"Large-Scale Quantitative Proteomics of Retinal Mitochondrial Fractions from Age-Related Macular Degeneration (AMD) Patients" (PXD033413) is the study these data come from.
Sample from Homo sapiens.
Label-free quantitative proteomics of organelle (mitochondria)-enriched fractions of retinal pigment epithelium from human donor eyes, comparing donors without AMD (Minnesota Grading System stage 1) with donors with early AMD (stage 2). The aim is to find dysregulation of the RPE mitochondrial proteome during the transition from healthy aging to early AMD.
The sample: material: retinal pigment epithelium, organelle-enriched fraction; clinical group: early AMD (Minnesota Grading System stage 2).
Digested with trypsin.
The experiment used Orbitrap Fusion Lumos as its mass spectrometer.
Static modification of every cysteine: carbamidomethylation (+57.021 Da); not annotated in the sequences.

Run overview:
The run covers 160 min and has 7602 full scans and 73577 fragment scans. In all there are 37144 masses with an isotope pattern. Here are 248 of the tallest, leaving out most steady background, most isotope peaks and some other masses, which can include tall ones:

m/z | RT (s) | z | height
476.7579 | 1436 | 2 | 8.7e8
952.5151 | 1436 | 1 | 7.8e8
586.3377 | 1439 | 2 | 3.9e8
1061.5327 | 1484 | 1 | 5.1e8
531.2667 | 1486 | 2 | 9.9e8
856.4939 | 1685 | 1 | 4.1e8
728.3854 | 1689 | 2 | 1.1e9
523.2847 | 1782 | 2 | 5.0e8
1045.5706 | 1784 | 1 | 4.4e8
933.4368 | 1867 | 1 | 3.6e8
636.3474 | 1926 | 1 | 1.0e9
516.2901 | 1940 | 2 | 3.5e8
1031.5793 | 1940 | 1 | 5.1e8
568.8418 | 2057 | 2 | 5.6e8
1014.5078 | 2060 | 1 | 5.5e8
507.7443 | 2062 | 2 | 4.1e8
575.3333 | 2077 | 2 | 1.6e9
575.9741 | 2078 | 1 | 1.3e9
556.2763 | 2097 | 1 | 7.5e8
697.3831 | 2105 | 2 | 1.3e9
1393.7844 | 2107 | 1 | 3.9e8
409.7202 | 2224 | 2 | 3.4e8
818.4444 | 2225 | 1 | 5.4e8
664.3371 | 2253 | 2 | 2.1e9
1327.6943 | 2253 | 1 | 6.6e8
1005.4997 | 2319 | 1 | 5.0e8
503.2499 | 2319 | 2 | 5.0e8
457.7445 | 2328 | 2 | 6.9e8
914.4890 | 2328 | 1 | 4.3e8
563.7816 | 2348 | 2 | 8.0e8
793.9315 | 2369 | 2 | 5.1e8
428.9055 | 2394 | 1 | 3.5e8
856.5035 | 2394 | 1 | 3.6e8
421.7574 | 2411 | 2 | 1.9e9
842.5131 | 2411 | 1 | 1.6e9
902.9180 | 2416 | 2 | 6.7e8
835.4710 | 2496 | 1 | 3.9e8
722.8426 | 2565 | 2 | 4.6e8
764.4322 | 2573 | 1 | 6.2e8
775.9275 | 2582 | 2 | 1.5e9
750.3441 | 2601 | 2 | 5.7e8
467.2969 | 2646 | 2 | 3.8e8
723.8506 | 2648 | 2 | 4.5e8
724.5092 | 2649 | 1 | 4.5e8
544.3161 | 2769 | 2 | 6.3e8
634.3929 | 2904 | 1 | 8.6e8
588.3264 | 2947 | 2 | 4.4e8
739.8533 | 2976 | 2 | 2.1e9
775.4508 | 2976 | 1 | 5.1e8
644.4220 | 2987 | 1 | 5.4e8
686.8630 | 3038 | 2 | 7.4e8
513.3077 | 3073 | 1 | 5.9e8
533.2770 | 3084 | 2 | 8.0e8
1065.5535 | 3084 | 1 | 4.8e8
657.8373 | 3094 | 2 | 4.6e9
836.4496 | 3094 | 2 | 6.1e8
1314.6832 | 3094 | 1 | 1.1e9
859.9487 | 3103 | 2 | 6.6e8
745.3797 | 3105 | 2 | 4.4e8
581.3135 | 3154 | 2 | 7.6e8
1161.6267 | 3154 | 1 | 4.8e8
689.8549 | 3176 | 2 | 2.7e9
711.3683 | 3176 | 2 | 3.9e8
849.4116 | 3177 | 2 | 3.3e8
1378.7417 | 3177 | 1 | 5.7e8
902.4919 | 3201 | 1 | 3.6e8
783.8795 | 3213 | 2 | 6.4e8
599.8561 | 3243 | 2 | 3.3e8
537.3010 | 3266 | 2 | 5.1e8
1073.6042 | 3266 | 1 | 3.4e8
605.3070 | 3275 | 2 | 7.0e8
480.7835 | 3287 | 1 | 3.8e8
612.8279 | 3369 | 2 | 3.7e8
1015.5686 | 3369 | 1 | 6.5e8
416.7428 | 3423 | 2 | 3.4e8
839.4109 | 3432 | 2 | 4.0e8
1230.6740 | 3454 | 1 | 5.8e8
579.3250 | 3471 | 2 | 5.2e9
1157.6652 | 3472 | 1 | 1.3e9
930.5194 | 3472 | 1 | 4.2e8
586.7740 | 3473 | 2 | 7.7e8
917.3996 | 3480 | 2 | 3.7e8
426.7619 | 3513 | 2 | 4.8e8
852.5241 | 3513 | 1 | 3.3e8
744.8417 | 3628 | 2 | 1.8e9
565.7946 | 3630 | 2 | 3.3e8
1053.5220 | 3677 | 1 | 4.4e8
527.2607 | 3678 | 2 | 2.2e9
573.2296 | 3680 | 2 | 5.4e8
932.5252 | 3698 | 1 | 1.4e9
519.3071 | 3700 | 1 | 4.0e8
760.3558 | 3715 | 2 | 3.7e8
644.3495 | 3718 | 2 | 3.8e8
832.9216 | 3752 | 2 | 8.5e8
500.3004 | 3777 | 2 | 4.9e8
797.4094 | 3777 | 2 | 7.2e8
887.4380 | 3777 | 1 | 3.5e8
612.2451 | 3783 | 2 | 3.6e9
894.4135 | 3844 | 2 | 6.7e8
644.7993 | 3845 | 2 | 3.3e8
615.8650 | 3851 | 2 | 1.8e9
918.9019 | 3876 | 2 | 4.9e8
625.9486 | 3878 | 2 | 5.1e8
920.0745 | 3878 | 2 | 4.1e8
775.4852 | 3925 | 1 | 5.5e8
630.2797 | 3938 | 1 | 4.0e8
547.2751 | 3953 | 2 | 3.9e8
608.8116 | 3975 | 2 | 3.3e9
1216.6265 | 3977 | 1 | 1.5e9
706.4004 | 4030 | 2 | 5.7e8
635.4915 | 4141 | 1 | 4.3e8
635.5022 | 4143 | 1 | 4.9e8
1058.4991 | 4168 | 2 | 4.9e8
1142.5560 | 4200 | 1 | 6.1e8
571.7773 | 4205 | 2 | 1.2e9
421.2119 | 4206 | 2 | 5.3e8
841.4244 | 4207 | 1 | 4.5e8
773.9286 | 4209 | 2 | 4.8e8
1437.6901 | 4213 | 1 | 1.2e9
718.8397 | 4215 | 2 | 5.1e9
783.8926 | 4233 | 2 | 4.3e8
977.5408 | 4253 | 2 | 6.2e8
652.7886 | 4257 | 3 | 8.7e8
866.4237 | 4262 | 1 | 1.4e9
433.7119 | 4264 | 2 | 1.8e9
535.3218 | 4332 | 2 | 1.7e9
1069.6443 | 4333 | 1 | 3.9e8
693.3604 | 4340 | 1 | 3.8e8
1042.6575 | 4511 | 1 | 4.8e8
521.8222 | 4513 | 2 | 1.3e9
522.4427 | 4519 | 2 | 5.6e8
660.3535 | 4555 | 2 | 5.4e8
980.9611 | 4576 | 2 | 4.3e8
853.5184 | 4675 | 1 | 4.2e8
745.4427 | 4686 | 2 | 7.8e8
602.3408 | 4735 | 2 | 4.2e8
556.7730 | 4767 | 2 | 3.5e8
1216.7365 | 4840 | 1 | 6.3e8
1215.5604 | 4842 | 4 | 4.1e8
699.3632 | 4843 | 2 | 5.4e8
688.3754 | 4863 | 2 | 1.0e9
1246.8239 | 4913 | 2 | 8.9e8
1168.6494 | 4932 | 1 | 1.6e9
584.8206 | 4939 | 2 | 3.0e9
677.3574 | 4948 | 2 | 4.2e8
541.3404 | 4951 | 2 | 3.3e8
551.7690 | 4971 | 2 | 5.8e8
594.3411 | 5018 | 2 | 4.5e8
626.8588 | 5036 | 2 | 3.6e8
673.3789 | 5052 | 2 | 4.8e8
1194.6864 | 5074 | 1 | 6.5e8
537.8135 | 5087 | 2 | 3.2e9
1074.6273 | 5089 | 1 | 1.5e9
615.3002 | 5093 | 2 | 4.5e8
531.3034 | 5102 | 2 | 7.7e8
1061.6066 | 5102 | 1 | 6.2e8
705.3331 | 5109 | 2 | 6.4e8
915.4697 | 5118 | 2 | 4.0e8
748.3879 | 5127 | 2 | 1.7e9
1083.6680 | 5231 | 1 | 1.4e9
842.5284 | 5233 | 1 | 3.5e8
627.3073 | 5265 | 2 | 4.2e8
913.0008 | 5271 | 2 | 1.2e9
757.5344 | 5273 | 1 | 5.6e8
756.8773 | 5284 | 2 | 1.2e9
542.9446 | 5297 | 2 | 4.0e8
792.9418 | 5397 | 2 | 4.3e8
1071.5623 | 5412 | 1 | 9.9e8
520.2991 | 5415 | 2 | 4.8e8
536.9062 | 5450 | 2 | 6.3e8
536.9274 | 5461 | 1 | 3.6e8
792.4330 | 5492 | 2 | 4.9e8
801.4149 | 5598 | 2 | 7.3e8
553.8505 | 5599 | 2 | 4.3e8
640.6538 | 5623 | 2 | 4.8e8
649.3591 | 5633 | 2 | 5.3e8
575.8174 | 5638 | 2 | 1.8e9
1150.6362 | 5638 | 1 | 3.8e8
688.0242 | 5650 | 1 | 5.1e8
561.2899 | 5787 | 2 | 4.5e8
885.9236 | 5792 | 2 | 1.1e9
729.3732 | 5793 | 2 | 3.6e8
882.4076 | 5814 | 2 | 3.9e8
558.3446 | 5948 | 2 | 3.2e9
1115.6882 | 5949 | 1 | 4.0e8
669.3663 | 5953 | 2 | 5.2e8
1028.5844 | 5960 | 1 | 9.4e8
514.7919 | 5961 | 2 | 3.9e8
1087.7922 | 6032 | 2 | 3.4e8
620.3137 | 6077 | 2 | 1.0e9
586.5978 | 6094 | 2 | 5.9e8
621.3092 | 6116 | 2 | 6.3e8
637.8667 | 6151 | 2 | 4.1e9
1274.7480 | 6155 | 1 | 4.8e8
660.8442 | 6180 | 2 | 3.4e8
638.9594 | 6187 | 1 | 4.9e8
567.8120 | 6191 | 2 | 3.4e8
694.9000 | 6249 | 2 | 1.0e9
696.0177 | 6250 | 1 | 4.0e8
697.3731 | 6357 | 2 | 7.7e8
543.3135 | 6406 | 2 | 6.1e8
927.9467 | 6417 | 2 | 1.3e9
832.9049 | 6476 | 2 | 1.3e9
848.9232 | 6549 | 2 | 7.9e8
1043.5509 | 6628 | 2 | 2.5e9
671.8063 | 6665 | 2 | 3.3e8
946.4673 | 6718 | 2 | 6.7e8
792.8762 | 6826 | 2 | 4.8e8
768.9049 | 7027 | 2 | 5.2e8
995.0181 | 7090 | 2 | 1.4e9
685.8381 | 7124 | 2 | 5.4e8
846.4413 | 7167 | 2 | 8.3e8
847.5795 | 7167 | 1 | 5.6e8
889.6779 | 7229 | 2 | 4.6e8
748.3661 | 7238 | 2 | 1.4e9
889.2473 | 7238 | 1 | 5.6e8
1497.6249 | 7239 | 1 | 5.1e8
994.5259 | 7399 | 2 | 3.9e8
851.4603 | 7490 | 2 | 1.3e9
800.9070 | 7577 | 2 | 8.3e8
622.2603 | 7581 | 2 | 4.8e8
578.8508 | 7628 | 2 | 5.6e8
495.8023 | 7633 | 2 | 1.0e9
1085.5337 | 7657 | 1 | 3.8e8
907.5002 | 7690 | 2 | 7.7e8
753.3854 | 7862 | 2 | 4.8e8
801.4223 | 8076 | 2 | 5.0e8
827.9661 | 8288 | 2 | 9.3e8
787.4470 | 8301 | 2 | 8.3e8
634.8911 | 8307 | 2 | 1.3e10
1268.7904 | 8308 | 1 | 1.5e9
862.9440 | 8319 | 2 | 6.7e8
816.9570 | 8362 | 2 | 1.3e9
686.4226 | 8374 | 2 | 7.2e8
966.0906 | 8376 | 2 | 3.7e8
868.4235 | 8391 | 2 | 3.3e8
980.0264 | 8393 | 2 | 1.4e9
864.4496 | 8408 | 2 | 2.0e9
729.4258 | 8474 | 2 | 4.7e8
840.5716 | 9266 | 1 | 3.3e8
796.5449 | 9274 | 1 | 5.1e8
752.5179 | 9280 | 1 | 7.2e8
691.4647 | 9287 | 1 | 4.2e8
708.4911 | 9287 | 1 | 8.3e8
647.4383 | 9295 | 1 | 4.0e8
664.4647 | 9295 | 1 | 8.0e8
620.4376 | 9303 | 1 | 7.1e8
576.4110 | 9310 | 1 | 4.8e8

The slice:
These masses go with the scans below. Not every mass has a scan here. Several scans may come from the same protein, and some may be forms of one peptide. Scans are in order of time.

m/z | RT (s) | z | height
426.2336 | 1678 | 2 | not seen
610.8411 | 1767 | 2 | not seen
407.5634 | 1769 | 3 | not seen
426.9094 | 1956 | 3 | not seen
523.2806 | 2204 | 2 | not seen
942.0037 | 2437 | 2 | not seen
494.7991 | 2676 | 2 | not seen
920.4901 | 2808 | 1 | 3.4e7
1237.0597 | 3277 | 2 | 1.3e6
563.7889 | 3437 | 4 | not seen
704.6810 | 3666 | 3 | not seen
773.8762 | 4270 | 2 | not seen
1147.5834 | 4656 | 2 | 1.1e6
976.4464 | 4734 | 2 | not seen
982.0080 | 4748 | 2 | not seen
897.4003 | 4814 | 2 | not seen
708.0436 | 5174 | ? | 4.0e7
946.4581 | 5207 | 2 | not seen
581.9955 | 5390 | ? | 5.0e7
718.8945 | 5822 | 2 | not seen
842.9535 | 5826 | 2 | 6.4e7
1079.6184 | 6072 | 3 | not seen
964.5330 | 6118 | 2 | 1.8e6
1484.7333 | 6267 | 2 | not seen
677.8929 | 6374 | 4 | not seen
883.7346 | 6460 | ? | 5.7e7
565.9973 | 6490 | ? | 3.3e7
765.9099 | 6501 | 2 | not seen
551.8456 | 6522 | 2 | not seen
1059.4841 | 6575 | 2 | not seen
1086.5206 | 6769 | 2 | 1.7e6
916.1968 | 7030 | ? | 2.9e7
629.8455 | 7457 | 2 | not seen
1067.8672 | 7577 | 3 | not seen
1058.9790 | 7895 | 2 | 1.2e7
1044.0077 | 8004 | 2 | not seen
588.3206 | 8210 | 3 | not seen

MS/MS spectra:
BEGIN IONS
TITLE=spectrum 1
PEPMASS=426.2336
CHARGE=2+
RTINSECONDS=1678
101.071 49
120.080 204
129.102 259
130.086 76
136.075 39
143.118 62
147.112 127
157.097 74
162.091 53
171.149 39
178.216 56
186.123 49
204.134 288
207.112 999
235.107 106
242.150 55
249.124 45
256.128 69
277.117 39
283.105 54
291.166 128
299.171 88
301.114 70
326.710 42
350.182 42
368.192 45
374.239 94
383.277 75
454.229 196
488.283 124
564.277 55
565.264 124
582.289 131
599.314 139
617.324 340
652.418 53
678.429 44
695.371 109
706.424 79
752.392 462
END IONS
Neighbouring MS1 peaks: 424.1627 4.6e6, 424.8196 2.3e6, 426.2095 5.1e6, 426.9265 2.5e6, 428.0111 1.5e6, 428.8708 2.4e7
Match: VGLQYSGK, very strong, 99%
From: ADP-ribosylation factor-like protein 8A (ARL8A, Q96BM9) (or a close relative)
Marked peaks:
752.392,y7+
204.134,y2+
129.102,a2+
454.229,y4+
582.289,y5+
291.166,y3+
147.112,y1+
565.264,y5-NH3+
695.371,y6+
299.171,GLQ internal
130.086,y1-NH3+
157.097,b2+
242.150,LQ internal
564.277,y5-H2O+
101.071,immonium Q
186.123,y2-H2O+
136.075,immonium Y

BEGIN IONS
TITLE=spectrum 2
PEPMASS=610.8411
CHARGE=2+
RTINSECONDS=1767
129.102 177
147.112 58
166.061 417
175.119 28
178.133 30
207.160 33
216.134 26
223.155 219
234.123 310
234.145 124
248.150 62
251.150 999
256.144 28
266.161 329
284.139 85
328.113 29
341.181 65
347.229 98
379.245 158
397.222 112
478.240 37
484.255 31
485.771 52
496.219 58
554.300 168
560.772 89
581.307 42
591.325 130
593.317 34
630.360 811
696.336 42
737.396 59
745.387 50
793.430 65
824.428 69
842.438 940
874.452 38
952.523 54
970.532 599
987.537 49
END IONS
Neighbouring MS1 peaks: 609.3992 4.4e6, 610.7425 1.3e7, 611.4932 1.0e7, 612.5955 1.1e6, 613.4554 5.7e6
Match: IHKPDPWLSK, very strong, 99%
From: Peroxisomal bifunctional enzyme (EHHADH, Q08426)
Marked peaks:
251.150,b2+
842.438,y7+
630.360,y5+
970.532,y8+
266.161,HK internal
223.155,a2+
129.102,y1-H2O+
554.300,y9++
379.245,b3+
591.325,b5+
234.145,y2+
397.222,PWL internal
347.229,y3+
284.139,PW internal
824.428,y7-H2O+
341.181,KPD internal
496.219,PDPW internal
147.112,y1+
952.523,y8-H2O+
485.771,y8++
745.387,y6+
987.537,b8+
696.336,PDPWLS internal
874.452,b7+
478.240,HKPD internal
484.255,PWLS internal
256.144,PW-CO internal
216.134,y2-H2O+

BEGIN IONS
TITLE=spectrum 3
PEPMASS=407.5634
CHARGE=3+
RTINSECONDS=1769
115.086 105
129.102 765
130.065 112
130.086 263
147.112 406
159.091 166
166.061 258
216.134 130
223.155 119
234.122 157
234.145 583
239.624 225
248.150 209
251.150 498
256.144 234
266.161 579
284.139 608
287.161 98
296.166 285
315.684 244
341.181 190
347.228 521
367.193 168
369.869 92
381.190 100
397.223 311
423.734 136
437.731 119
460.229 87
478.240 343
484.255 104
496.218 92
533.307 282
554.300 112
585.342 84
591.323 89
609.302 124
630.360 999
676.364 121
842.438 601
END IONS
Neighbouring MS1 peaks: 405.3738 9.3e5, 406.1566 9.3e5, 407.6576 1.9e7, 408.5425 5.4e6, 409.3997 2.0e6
Same neutral mass as scan 2, in a different charge state and at about the same time. Recurring here: scan 2's b2+, b5+, y1+, y2+, y3+, y5+, y7+ and y9++.
Match: IHKPDPWLSK, very strong, 99%
From: Peroxisomal bifunctional enzyme (EHHADH, Q08426)
Marked peaks:
630.360,y5+
129.102,y1-H2O+
284.139,PW internal
842.438,y7+
234.145,y2+
266.161,HK internal
347.228,y3+
251.150,b2+
147.112,y1+
478.240,HKPD internal
397.223,PWL internal
296.166,b5++
533.307,y4+
130.086,y1-NH3+
315.684,y5++
256.144,PW-CO internal
341.181,KPD internal
159.091,immonium W
216.134,y2-H2O+
609.302,PDPWL internal
437.731,b7++
223.155,a2+
554.300,y9++
484.255,PWLS internal
287.161,b5-H2O++
369.869,y9+++
496.218,PDPW internal
591.323,b5+

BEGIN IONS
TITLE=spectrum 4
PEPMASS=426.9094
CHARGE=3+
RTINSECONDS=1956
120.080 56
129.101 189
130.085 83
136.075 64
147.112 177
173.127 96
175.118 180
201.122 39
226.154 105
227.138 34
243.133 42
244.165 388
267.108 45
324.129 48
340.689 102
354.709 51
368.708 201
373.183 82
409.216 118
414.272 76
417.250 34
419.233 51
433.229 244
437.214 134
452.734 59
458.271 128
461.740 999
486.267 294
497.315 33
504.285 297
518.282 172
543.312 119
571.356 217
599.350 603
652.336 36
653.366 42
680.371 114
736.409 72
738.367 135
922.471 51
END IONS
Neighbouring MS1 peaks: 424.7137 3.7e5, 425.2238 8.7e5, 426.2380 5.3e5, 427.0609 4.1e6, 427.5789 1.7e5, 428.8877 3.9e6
Match: RESLLHEGLPK, very strong, 99%
From: Bestrophin-1 (BEST1, O76090)
Marked peaks:
461.740,b8++
599.350,b5+
244.165,y2+
486.267,b4+
433.229,b7++
571.356,a5+
368.708,b6++
129.101,y1-H2O+
147.112,y1+
518.282,b9++
437.214,LHEG internal
458.271,a4+
543.312,y5+
680.371,y6+
226.154,y2-H2O+
340.689,y6++
173.127,SL-CO internal
130.085,y1-NH3+
373.183,b3+
414.272,y4+
736.409,b6+
452.734,b8-H2O++
922.471,b8+
324.129,HEG internal
267.108,HE internal
201.122,SL internal
227.138,y2-NH3+

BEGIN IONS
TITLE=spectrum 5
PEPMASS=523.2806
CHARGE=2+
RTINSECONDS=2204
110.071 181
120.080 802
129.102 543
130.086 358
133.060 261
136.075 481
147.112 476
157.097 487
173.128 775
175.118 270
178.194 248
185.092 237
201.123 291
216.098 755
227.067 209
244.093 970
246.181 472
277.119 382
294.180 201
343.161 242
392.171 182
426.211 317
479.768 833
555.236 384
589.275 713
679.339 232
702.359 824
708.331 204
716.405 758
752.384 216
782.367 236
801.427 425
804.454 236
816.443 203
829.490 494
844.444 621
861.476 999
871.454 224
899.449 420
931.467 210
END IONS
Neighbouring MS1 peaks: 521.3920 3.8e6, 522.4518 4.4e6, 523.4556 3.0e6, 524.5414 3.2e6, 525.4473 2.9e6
Match: SPGWRPAFK, very strong, 99%
From: Solute carrier family 12 member 2 (SLC12A2, P55011)
Marked peaks:
861.476,y7+
479.768,y8++
120.080,immonium F
844.444,y7-NH3+
129.102,y1-H2O+
157.097,a2+
147.112,y1+
899.449,b8+
130.086,y1-NH3+
185.092,b2+
804.454,y6+
871.454,a8+
752.384,b7+
294.180,y2+

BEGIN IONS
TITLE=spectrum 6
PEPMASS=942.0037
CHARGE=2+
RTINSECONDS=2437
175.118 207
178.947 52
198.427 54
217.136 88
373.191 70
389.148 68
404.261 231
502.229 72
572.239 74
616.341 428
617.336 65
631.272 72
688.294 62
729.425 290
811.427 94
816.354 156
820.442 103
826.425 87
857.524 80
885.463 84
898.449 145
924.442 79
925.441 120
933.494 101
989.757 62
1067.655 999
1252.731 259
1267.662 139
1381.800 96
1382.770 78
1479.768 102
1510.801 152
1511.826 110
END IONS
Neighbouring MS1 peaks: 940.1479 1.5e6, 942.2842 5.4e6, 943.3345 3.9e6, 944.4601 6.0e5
Match: IMQEEGQPLKLPDTKR, very strong, 99%
From: PAT complex subunit CCDC47 (CCDC47, Q96A33)
Marked peaks:
1067.655,y9+
616.341,y5+
729.425,y6+
1252.731,y11+
404.261,y3+
175.118,y1+
816.354,b7+
1510.801,y13+
1267.662,b11+
1479.768,b13+
933.494,precursor-NH3++
1381.800,y12+
811.427,y14-NH3++
217.136,a2+
885.463,y15++
857.524,y7+
502.229,b4+
631.272,b5+
373.191,b3+
389.148,MQE internal
688.294,b6+

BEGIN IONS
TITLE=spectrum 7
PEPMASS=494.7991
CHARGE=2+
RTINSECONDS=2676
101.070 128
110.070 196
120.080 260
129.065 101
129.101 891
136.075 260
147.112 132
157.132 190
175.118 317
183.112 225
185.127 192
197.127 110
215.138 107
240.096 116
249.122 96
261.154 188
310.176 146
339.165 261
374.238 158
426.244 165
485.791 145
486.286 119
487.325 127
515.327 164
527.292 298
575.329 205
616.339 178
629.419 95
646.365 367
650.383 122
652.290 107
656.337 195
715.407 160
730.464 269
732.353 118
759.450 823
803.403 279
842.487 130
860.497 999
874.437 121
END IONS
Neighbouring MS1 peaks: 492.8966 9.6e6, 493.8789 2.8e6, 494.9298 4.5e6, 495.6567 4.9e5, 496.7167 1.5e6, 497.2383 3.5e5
Match: KTLATWLR, very strong, 99%
From: Bcl-2-related ovarian killer protein (BOK, Q9UMX3)
Marked peaks:
860.497,y7+
759.450,y6+
646.365,y5+
175.118,y1+
575.329,y4+
485.791,precursor-H2O++
842.487,y7-H2O+
486.286,precursor-NH3++

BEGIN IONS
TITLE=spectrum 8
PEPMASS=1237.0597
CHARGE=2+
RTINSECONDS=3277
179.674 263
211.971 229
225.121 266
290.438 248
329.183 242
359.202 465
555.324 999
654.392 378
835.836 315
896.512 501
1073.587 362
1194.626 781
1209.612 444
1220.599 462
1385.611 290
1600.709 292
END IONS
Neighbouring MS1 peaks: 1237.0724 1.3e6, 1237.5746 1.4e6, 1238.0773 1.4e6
Match: VADAKGDSESEEDEDLEVPVPSR, weak, 60%
From: cAMP-dependent protein kinase type II-alpha regulatory subunit (PRKAR2A, P13861), if the peptide is right
Marked peaks:
555.324,y5+
896.512,y8+
359.202,y3+
654.392,y6+
1600.709,y14+

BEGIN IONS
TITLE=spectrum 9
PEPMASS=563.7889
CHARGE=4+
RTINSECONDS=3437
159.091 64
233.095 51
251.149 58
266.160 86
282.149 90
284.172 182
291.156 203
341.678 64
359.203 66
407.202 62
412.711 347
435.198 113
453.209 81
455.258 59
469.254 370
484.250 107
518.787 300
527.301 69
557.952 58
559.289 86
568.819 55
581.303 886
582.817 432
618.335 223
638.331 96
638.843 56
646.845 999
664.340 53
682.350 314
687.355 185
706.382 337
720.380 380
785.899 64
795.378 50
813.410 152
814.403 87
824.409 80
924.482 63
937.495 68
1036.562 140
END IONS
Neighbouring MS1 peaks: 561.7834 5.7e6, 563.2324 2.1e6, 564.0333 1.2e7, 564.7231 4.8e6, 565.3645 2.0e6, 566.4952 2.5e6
Match: RFPSAQHLVQAGFMTPAEHK, very strong, 99%
From: Bestrophin-1 (BEST1, O76090)
Marked peaks:
646.845,b12++
581.303,y5+
582.817,b10++
720.380,b13++
469.254,b8++
412.711,b7++
682.350,y6+
518.787,b9++
618.335,b11++
291.156,y5++
687.355,b6+
284.172,y2+
1036.562,b9+
435.198,PAEH internal
484.250,y4+
638.331,b12-NH3++
282.149,y5-H2O++
266.160,y2-H2O+
824.409,b7+
937.495,b8+
785.899,b14++
341.678,y6++
407.202,y7++
557.952,b15+++
251.149,HL internal
664.340,y6-H2O+
233.095,MT internal
795.378,y7-H2O+

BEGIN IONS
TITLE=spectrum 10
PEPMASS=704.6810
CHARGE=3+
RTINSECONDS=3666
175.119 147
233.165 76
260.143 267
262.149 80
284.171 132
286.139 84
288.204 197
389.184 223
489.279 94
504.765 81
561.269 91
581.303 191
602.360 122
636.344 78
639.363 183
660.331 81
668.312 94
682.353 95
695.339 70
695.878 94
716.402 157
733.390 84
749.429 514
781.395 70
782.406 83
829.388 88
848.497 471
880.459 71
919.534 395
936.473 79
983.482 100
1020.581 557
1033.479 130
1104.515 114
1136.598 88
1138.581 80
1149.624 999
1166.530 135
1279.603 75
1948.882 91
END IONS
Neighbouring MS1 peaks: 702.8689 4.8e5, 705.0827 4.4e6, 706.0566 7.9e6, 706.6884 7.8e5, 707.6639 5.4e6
Compared with scan 9, the neutral mass is about 140.11 Da lighter. Recurring here: scan 9's y2+, y5+ and y6+.
Match: FPSAQHLVQAGFM[+15.9949]TPAEHK, very strong, 99%
From: Bestrophin-1 (BEST1, O76090)
Marked peaks:
581.303,y5+
284.171,y2+
1033.479,y9+
1104.515,y10+
983.482,b18++
682.353,y6+
668.312,b6+
1948.882,b18-NH3+
829.388,y7+
1136.598,b11+
504.765,b9++
880.459,b8+
781.395,b7+

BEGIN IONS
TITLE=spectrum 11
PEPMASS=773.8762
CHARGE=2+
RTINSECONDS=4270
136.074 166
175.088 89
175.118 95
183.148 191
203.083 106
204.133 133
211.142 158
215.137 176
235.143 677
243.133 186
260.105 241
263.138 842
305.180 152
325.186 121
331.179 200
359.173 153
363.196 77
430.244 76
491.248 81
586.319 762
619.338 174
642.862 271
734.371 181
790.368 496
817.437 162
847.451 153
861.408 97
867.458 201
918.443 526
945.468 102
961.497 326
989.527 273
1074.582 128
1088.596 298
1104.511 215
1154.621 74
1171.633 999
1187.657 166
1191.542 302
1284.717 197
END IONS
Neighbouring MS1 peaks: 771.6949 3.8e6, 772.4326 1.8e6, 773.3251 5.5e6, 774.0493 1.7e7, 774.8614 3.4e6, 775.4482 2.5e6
Match: ELISWGAPGSADSTR, very strong, 99%
From: Antigen peptide transporter 1 (TAP1, Q03518)
Marked peaks:
918.443,y10+
790.368,y8+
1191.542,y12+
1104.511,y11+
243.133,b2+
215.137,a2+
861.408,y9+
175.118,y1+
363.196,y3+
Further peaks fit a co-eluting peptide: YVLPLNIDKADTGK, charge 2, m/z 773.93; its peaks: y2+ 204.133, b2+ 263.138, y3+ 305.180, y5+ 491.248, y6+ 619.338, y7+ 734.371, y8+ 847.451, y9+ 961.497, y10+ 1074.582, y11+ 1171.633, y12+ 1284.717

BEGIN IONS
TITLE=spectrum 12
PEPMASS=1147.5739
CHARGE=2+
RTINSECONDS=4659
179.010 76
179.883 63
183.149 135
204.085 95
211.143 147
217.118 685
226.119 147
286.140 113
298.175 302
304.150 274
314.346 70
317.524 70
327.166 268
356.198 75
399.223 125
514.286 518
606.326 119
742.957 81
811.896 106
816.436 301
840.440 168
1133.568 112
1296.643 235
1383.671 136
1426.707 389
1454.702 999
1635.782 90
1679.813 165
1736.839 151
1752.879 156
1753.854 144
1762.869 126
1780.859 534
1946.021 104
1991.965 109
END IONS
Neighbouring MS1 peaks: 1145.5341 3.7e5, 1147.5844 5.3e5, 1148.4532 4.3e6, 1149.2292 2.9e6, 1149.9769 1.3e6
Match: SAPLYQRPGYYSAPQTPLSPT, very strong, 99%
From: Bestrophin-1 (BEST1, O76090)
Marked peaks:
1454.702,b13+
217.118,y2+
1780.859,b16+
514.286,y5+
1426.707,a13+
298.175,PLS internal
816.436,b7+
304.150,y3+
327.166,PQT internal
1296.643,b11+
840.440,y8+
1679.813,b15+
226.119,PQ internal
211.143,PL internal
1383.671,b12+
183.149,PL-CO internal
1762.869,y16+
399.223,y4-H2O+
286.140,y3-H2O+
1133.568,b10+

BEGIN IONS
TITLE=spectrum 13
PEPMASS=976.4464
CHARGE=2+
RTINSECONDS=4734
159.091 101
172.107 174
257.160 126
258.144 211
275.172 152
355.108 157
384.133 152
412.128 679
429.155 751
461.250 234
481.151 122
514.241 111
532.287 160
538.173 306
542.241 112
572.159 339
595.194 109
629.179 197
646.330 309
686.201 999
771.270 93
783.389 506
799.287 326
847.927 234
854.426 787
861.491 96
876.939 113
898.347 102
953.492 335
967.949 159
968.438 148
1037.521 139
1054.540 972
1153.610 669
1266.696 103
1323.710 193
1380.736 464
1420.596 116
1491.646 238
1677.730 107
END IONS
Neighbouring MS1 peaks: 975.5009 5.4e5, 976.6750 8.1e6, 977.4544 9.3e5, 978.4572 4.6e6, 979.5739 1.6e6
Match: not identified

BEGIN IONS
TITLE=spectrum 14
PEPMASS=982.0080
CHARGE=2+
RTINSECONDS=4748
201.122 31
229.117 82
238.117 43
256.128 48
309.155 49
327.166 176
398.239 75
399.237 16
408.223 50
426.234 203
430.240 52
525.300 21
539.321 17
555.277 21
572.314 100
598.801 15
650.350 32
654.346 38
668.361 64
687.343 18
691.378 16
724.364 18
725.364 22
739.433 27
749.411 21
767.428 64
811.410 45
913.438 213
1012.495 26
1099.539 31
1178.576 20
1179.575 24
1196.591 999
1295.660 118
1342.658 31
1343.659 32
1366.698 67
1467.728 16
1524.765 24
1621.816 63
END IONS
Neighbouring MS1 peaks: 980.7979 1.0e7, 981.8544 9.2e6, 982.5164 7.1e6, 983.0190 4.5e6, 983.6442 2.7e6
Match: VELPGTAVPSVPEDAAPASR, very strong, 99%
From: Solute carrier family 12 member 2 (SLC12A2, P55011)
Marked peaks:
1196.591,y12+
913.438,y9+
426.234,PGTAV internal
327.166,PGTA internal
1295.660,y13+
572.314,y6+
229.117,b2+
1366.698,y14+
668.361,b7+
767.428,b8+
1621.816,y17+
430.240,y4+
256.128,PGT internal
811.410,y17++
238.117,PGT-H2O internal
650.350,b7-H2O+
201.122,a2+
1099.539,y11+
739.433,a8+
1012.495,y10+
1524.765,y16+
1179.575,y12-NH3+
725.364,y15-H2O++
749.411,b8-H2O+
1178.576,y12-H2O+
687.343,y7+
1467.728,y15+
598.801,y12++

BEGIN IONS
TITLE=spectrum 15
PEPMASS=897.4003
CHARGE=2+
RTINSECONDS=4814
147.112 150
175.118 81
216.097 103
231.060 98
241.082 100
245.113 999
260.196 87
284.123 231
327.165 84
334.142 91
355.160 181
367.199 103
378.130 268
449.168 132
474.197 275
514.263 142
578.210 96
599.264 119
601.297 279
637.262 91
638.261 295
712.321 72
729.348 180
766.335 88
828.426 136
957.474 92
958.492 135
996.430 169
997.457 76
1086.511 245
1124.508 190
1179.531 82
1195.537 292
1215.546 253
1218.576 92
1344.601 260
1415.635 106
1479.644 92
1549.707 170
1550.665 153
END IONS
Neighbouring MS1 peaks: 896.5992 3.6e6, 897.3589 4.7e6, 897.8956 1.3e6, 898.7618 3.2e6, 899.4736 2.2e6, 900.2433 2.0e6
Match: KGCYWAMVQAPADAPE, strong, 90%
From: Antigen peptide transporter 1 (TAP1, Q03518)
Marked peaks:
245.113,y2+
1195.537,b10+
284.123,PAD internal
1124.508,b9+
355.160,APAD internal
1549.707,b14+
996.430,b8+
599.264,y6+
766.335,b6+

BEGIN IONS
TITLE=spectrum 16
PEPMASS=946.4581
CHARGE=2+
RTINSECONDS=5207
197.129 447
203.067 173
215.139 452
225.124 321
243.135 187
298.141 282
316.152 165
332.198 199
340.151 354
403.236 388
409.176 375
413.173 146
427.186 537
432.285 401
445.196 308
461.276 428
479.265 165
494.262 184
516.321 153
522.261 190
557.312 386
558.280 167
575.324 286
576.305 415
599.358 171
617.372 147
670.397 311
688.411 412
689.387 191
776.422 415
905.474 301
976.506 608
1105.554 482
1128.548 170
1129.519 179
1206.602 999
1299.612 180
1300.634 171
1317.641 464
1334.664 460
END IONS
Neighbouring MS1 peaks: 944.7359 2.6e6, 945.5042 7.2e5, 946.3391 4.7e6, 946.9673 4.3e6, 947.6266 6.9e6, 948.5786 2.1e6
Match: ELDSLQTEAESLDNTVK, very strong, 99%
From: Laminin subunit beta-1 (LAMB1, P07942)
Marked peaks:
1206.602,y11+
976.506,y9+
427.186,b4-H2O+
1105.554,y10+
1317.641,y12-NH3+
1334.664,y12+
215.139,a2+
461.276,y4+
576.305,y5+
776.422,y7+
340.151,b3-H2O+
225.124,b2-H2O+
445.196,b4+
905.474,y8+
298.141,LDS-H2O internal
689.387,y6+
243.135,b2+
1299.612,b12-NH3+
203.067,DS internal
558.280,b5+
316.152,LDS internal

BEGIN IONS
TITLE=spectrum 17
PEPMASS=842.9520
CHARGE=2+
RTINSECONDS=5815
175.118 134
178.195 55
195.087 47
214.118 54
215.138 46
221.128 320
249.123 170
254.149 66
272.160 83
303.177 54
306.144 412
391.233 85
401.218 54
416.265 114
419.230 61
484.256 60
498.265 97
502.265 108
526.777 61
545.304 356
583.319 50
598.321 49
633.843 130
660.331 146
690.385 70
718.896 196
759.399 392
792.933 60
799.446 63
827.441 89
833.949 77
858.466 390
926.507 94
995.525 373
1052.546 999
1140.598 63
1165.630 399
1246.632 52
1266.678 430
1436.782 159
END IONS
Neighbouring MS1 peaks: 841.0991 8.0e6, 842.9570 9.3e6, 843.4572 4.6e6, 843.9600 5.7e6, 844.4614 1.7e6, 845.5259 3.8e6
Match: TFGLTLGHVVDEIQR, very strong, 99%
From: Peroxisomal bifunctional enzyme (EHHADH, Q08426)
Marked peaks:
1052.546,y9+
1266.678,y11+
306.144,b3+
1165.630,y10+
759.399,y6+
858.466,y7+
995.525,y8+
545.304,y4+
221.128,a2+
718.896,y13++
249.123,b2+
1436.782,y13+
660.331,y5+
175.118,y1+
633.843,y11++
416.265,y3+
502.265,b5-H2O+
498.265,y8++
926.507,b9+
827.441,b8+
391.233,a4+
272.160,GLT internal
833.949,precursor-H2O++
690.385,b7+
254.149,GLT-H2O internal
799.446,a8+
1140.598,b11+
419.230,b4+
526.777,y9++
303.177,y2+
401.218,b4-H2O+
583.319,y10++
195.087,GH internal
215.138,LT internal

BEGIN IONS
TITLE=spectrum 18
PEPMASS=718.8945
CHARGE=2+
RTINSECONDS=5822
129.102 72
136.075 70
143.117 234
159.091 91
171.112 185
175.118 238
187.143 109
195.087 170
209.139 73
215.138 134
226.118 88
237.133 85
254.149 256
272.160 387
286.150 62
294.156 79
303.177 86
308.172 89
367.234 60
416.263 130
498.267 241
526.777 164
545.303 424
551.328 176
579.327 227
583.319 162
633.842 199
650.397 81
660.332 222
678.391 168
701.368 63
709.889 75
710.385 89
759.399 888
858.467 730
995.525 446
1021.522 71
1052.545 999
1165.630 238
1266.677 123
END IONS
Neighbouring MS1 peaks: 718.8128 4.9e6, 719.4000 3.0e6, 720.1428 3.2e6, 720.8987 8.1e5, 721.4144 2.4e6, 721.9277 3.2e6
Against scan 17, the neutral mass is about 248.12 Da lighter. The peaks in common include scan 17's y8+, y8++, y9+, y9++, y10+, y10++, y11+ and y11++. Shifted by that mass: that scan's b4+ to 171.112 (b2+ here), b8+ to 579.327 (b6+ here), b9+ to 678.391 (b7+ here).
Match: GLTLGHVVDEIQR, very strong, 99%
From: Peroxisomal bifunctional enzyme (EHHADH, Q08426)
Marked peaks:
1052.545,y9+
759.399,y6+
858.467,y7+
995.525,y8+
545.303,y4+
272.160,b3+
254.149,b3-H2O+
498.267,y8++
1165.630,y10+
175.118,y1+
143.117,a2+
579.327,b6+
660.332,y5+
633.842,y11++
171.112,b2+
551.328,a6+
195.087,GH internal
678.391,b7+
526.777,y9++
583.319,y10++
215.138,LT internal
416.263,y3+
1266.677,y11+
187.143,LT-CO internal
308.172,LGH internal
710.385,precursor-NH3++
303.177,y2+
237.133,HV internal
650.397,a7+
294.156,GHV internal
709.889,precursor-H2O++
209.139,HV-CO internal
1021.522,b10+
286.150,y2-NH3+
367.234,b4-H2O+

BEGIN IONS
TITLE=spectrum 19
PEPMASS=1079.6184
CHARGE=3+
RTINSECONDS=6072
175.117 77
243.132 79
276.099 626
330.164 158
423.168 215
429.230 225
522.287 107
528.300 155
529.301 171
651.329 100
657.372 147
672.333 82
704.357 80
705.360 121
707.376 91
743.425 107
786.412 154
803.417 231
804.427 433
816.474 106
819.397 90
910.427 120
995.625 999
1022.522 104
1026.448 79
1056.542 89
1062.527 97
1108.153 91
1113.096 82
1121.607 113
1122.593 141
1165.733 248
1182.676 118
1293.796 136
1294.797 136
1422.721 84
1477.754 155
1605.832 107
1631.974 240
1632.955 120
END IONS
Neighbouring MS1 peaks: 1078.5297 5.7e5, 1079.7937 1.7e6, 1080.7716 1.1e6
Match: IEASKNELHNLLDKPQLQGIPVLVLGNKR, strong, 90%
From: ADP-ribosylation factor-like protein 8A (ARL8A, Q96BM9)
Marked peaks:
995.625,y9+
1165.733,y11+
1631.974,y15+
803.417,b14++
529.301,b5+
1477.754,b13+
1294.797,y12+ M+1
1293.796,y12+
1121.607,b20++
1605.832,b14+
1022.522,b9+
1108.153,y20++
1056.542,b19-NH3++
1113.096,b20-NH3++
243.132,b2+
175.117,y1+

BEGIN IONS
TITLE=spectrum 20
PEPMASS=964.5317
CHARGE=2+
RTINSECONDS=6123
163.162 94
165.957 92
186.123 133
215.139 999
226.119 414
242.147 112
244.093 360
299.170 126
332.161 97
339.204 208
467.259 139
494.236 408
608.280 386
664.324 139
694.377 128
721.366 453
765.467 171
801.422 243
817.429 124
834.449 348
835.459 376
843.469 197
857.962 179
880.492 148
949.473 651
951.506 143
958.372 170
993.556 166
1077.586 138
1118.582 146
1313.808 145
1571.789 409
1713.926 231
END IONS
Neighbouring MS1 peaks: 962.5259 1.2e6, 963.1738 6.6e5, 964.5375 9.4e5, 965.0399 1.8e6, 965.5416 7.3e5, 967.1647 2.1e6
Match: NELHNLLDKPQLQGIPV, very strong, 99%
From: ADP-ribosylation factor-like protein 8A (ARL8A, Q96BM9) (or a close relative)
Marked peaks:
215.139,y2+
949.473,b8+
721.366,b6+
226.119,PQ internal
494.236,b4+
608.280,b5+
244.093,b2+
834.449,b7+
1713.926,b15+
339.204,PQL internal
467.259,PQLQ internal
299.170,LQG internal
817.429,b7-NH3+

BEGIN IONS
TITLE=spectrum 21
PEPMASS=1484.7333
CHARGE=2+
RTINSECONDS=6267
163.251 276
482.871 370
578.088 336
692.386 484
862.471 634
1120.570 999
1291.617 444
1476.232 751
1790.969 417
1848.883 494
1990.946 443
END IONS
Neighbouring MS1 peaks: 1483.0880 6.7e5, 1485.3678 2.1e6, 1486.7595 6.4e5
Match: SLSSSPQAQPPRPAELSDEEVAELFQR, weak, 60%
From: GRIP1-associated protein 1 (GRIPAP1, Q4V328), if the peptide is right
Marked peaks:
1120.570,y9+
1476.232,precursor-NH3++
862.471,y7+
1848.883,b18+
692.386,y5+

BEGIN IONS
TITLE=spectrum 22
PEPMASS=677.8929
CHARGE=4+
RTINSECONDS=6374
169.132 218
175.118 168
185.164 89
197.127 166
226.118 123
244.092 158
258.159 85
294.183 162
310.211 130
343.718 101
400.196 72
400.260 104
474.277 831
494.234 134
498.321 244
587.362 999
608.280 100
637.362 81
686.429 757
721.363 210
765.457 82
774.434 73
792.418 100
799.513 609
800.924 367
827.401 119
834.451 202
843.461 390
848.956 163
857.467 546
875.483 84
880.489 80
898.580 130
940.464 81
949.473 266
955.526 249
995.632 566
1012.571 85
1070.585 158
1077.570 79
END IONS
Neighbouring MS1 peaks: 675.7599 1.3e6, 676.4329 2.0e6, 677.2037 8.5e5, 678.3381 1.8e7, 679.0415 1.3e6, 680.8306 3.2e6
Compared with scan 19, the neutral mass is about 528.29 Da lighter. Shared peaks include scan 19's y1+ and y9+. Moved by the same mass, divided by the ion's charge: that scan's b9+ to 494.234 (b4+ here), b13+ to 949.473 (b8+ here), b20++ to 857.467 (b15++ here).
Match: NELHNLLDKPQLQGIPVLVLGNKR, very strong, 99%
From: ADP-ribosylation factor-like protein 8A (ARL8A, Q96BM9) (or a close relative)
Marked peaks:
587.362,y5+
474.277,y4+
686.429,y6+
799.513,y7+
995.632,y9+
857.467,b15++
800.924,b14++
949.473,b8+
955.526,b17++
498.321,y9++
169.132,PV-CO internal
721.363,b6+
834.451,b7+
175.118,y1+
197.127,PV internal
848.956,b15-NH3++
294.183,y5++
244.092,b2+
494.234,b4+
310.211,IPV internal
898.580,y8+
226.118,PQ internal
400.260,y7++
343.718,y6++
792.418,b14-NH3++
608.280,b5+
637.362,PQLQGI internal
1077.570,b9+

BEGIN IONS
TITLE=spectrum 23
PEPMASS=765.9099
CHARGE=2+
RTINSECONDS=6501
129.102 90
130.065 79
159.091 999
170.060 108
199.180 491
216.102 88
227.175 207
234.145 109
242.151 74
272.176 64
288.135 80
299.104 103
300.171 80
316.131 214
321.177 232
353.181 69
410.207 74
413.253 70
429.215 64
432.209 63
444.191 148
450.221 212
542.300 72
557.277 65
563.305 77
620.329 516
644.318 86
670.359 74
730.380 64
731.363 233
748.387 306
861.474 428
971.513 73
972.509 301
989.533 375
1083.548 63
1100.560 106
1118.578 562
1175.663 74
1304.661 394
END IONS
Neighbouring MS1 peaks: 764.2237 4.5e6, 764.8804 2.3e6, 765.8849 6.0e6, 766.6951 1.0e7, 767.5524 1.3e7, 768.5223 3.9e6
Match: LLWEQLQGLESSK, very strong, 99%
From: GRIP1-associated protein 1 (GRIPAP1, Q4V328)
Marked peaks:
159.091,immonium W
1118.578,y10+
620.329,y6+
199.180,a2+
861.474,y8+
1304.661,y11+
989.533,y9+
748.387,y7+
972.509,y9-NH3+
731.363,y7-NH3+
321.177,y3+
316.131,WE internal
450.221,y4+
227.175,b2+
444.191,WEQ internal
234.145,y2+
1100.560,y10-H2O+
129.102,y1-H2O+
644.318,y11-NH3++
288.135,WE-CO internal
300.171,LW internal
563.305,y5+
670.359,b5+
242.151,QL internal
971.513,y9-H2O+
542.300,b4+
413.253,b3+
557.277,LWEQ internal
429.215,LWE internal
730.380,y7-H2O+
272.176,LW-CO internal
432.209,y4-H2O+

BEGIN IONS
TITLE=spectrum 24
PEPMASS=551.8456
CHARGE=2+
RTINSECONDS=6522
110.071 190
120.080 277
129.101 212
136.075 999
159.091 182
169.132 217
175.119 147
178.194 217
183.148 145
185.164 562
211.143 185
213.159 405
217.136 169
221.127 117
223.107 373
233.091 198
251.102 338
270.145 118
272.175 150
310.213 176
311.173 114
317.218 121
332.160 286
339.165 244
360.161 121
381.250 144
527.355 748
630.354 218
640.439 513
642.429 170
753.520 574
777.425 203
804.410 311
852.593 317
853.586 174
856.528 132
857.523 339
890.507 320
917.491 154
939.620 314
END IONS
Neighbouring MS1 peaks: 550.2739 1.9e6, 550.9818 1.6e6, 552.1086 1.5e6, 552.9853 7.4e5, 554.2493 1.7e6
Match: YSVLLPLVAK, very strong, 99%
From: Peroxisomal coenzyme A diphosphatase NUDT7 (NUDT7, P0C024)
Marked peaks:
136.075,immonium Y
527.355,y5+
753.520,y7+
185.164,VL-CO internal
640.439,y6+
213.159,VL internal
223.107,a2+
251.102,b2+
852.593,y8+
939.620,y9+
332.160,b3-H2O+
129.101,y1-H2O+
233.091,b2-H2O+
211.143,LP internal
310.213,PLV internal
183.148,LP-CO internal
381.250,PLVA internal
317.218,y3+

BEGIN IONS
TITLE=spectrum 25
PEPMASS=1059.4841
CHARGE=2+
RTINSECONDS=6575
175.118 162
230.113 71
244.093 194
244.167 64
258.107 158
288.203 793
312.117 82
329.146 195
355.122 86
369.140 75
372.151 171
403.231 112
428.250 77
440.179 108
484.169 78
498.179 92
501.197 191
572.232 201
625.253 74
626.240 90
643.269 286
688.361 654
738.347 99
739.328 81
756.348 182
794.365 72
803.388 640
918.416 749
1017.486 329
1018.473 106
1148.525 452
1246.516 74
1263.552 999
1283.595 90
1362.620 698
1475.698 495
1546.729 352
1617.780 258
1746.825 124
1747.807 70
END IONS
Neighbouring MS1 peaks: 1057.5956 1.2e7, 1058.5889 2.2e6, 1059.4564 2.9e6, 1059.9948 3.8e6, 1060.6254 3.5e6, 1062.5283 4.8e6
Match: DQQEAALVDMVN[+0.9840]DGVEDLR, very strong, 99%
From: Glutathione S-transferase P (GSTP1, P09211)
Marked peaks:
1263.552,y11+
288.203,y2+
918.416,y8+
1362.620,y12+
688.361,y6+
803.388,y7+
1475.698,y13+
1148.525,y10+
1546.729,y14+
1017.486,y9+
643.269,b6+
1617.780,y15+
572.232,b5+
329.146,QEA internal
244.093,b2+
501.197,b4+
756.348,b7+
372.151,b3+
175.118,y1+
258.107,QE internal
1746.825,y16+
403.231,y3+
738.347,y13++
626.240,b6-NH3+
355.122,b3-NH3+
739.328,b7-NH3+
484.169,b4-NH3+
625.253,b6-H2O+
1246.516,y11-NH3+
230.113,QE-CO internal

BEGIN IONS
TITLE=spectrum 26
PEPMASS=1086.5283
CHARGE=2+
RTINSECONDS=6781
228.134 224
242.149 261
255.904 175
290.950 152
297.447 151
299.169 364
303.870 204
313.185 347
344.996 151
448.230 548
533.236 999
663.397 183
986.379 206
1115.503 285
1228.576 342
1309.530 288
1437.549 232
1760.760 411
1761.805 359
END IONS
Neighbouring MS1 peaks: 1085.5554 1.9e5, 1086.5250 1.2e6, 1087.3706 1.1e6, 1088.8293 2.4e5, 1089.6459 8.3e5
Match: unassigned

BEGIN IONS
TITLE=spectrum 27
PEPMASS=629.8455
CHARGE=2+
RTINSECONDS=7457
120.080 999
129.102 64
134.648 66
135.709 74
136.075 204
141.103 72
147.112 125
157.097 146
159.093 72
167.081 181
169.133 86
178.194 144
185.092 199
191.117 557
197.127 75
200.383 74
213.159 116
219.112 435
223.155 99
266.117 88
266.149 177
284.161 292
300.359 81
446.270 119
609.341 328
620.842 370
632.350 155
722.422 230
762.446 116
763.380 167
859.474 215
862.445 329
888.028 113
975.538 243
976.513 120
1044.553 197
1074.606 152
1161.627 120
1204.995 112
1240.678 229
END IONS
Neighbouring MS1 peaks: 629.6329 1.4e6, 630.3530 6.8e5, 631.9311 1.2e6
Match: PSVIVMADWLK, very strong, 99%
From: Oxysterol-binding protein-related protein 8 (OSBPL8, Q9BZF1)
Marked peaks:
620.842,precursor-H2O++
862.445,y7+
609.341,b6-H2O+
284.161,b3+
975.538,y8+
185.092,b2+
167.081,b2-H2O+
266.149,b3-H2O+
763.380,y6+
632.350,y5+
1074.606,y9+
157.097,a2+
147.112,y1+
1161.627,y10+
446.270,y3+
213.159,VI internal
159.093,immonium W
129.102,y1-H2O+

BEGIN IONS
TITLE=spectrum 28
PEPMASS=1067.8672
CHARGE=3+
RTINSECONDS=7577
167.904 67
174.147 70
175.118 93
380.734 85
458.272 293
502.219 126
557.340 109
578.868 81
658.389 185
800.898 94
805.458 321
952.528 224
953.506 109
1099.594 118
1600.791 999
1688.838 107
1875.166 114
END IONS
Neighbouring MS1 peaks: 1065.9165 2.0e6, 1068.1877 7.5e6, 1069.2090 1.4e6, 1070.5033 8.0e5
Match: no confident match

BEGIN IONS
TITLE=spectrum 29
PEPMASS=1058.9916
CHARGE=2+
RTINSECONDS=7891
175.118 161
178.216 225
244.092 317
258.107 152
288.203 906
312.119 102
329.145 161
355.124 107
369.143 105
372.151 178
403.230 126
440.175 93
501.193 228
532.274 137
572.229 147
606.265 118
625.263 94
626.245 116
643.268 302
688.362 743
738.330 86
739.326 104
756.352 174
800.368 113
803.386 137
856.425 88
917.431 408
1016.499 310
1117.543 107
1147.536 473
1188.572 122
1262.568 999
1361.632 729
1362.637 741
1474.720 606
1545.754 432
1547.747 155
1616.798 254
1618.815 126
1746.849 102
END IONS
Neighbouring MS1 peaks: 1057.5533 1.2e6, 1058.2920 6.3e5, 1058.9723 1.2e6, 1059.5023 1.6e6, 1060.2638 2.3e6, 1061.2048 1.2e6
Relative to scan 25, the neutral mass is about 0.98 Da lighter. Shared peaks include that scan's b5+, b6+, b7+, y1+, y2+, y3+, y6+ and y7+. Moved by the same mass: that scan's y8+ to 917.431, y9+ to 1016.499, y10+ to 1147.536, y11+ to 1262.568, y12+ to 1361.632.
Match: DQQEAALVDMVNDGVEDLR, very strong, 99%
From: Glutathione S-transferase P (GSTP1, P09211)
Marked peaks:
1262.568,y11+
288.203,y2+
688.362,y6+
1362.637,y12+ M+1
1361.632,y12+
1474.720,y13+
1147.536,y10+
1545.754,y14+
917.431,y8+
244.092,b2+
1016.499,y9+
643.268,b6+
1616.798,y15+
501.193,b4+
372.151,b3+
756.352,b7+
175.118,y1+
329.145,QEA internal
258.107,QE internal
572.229,b5+
803.386,y7+
532.274,y4+
403.230,y3+
626.245,b6-NH3+
355.124,b3-NH3+
739.326,b7-NH3+
625.263,b6-H2O+

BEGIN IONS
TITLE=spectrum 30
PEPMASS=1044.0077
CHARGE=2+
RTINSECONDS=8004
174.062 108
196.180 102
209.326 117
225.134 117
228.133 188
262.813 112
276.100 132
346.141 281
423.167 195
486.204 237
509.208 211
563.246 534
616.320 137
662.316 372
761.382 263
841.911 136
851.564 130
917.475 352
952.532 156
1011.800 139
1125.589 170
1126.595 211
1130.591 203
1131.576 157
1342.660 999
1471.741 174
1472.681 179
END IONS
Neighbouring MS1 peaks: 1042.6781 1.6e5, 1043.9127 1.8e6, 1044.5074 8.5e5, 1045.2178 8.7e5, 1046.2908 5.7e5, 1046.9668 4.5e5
Match: unassigned

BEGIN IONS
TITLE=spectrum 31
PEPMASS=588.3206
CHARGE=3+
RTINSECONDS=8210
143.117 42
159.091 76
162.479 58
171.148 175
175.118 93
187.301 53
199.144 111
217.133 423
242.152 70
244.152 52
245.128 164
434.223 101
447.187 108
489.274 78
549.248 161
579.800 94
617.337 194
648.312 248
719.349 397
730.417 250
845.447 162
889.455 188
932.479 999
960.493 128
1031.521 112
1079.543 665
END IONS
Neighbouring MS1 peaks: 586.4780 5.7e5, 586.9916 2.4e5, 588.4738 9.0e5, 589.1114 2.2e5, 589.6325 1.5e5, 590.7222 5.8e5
Match: VVSLYAVAAGLAVDCVR, very strong, 99%
From: Bcl-2-related ovarian killer protein (BOK, Q9UMX3)
Marked peaks:
719.349,y6+
648.312,y5+
889.455,y8+
171.148,a2+
549.248,y4+
960.493,y9+
1031.521,y10+
199.144,b2+
175.118,y1+

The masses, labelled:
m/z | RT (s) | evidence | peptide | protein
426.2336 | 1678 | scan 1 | VGLQYSGK | ARL8A (or a close relative)
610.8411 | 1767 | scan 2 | IHKPDPWLSK | EHHADH
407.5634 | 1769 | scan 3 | IHKPDPWLSK | EHHADH
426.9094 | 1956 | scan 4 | RESLLHEGLPK | BEST1
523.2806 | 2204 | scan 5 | SPGWRPAFK | SLC12A2
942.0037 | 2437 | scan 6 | IMQEEGQPLKLPDTKR | CCDC47
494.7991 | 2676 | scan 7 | KTLATWLR | BOK
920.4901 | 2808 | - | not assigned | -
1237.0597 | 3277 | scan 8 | VADAKGDSESEEDEDLEVPVPSR (uncertain) | PRKAR2A, if the peptide is right
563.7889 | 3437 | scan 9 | RFPSAQHLVQAGFMTPAEHK | BEST1
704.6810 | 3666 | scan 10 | FPSAQHLVQAGFM[+15.9949]TPAEHK | BEST1
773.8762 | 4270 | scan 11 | ELISWGAPGSADSTR | TAP1
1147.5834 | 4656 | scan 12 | SAPLYQRPGYYSAPQTPLSPT | BEST1
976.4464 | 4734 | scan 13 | not assigned | -
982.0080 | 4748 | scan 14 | VELPGTAVPSVPEDAAPASR | SLC12A2
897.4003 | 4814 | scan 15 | KGCYWAMVQAPADAPE | TAP1
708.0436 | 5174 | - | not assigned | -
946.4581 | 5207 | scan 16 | ELDSLQTEAESLDNTVK | LAMB1
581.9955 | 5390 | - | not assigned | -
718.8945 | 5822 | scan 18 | GLTLGHVVDEIQR | EHHADH
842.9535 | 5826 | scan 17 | TFGLTLGHVVDEIQR | EHHADH
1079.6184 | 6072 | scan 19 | IEASKNELHNLLDKPQLQGIPVLVLGNKR | ARL8A
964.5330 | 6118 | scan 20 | NELHNLLDKPQLQGIPV | ARL8A (or a close relative)
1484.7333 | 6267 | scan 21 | SLSSSPQAQPPRPAELSDEEVAELFQR (uncertain) | GRIPAP1, if the peptide is right
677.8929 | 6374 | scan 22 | NELHNLLDKPQLQGIPVLVLGNKR | ARL8A (or a close relative)
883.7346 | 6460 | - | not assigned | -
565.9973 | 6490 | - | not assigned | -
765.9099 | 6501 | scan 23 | LLWEQLQGLESSK | GRIPAP1
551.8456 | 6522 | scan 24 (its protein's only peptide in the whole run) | YSVLLPLVAK | NUDT7 (rests on one peptide)
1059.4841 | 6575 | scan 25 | DQQEAALVDMVN[+0.9840]DGVEDLR | GSTP1
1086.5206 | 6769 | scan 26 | not assigned | -
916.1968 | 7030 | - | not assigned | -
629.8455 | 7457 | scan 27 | PSVIVMADWLK | OSBPL8
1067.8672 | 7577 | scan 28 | not assigned | -
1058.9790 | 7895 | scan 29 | DQQEAALVDMVNDGVEDLR | GSTP1
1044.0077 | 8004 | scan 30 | not assigned | -
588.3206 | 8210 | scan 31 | VVSLYAVAAGLAVDCVR | BOK

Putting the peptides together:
- Scans 1, 19, 20 and 22: 4 peptides of ADP-ribosylation factor-like protein 8A (ARL8A, Q96BM9). These scans cover residues 26-33 and 104-132 of its 186 residues. 3 of the peptides could also come from a close relative.
- Scans 2, 3, 17 and 18: 3 peptides of Peroxisomal bifunctional enzyme (EHHADH, Q08426). These scans cover residues 71-85 and 589-598 of its 723 residues.
- Scans 4, 9, 10 and 12: 4 peptides of Bestrophin-1 (BEST1, O76090). These scans cover residues 150-169, 417-427 and 455-475 of its 585 residues.
- Scans 5 and 14: 2 peptides of Solute carrier family 12 member 2 (SLC12A2, P55011). These scans cover residues 32-51 and 701-709 of its 1212 residues.
- Scans 7 and 31: 2 peptides of Bcl-2-related ovarian killer protein (BOK, Q9UMX3). These scans cover residues 123-139 and 159-166 of its 212 residues.
- Scans 11 and 15: 2 peptides of Antigen peptide transporter 1 (TAP1, Q03518). These scans cover residues 115-129 and 733-748 of its 748 residues.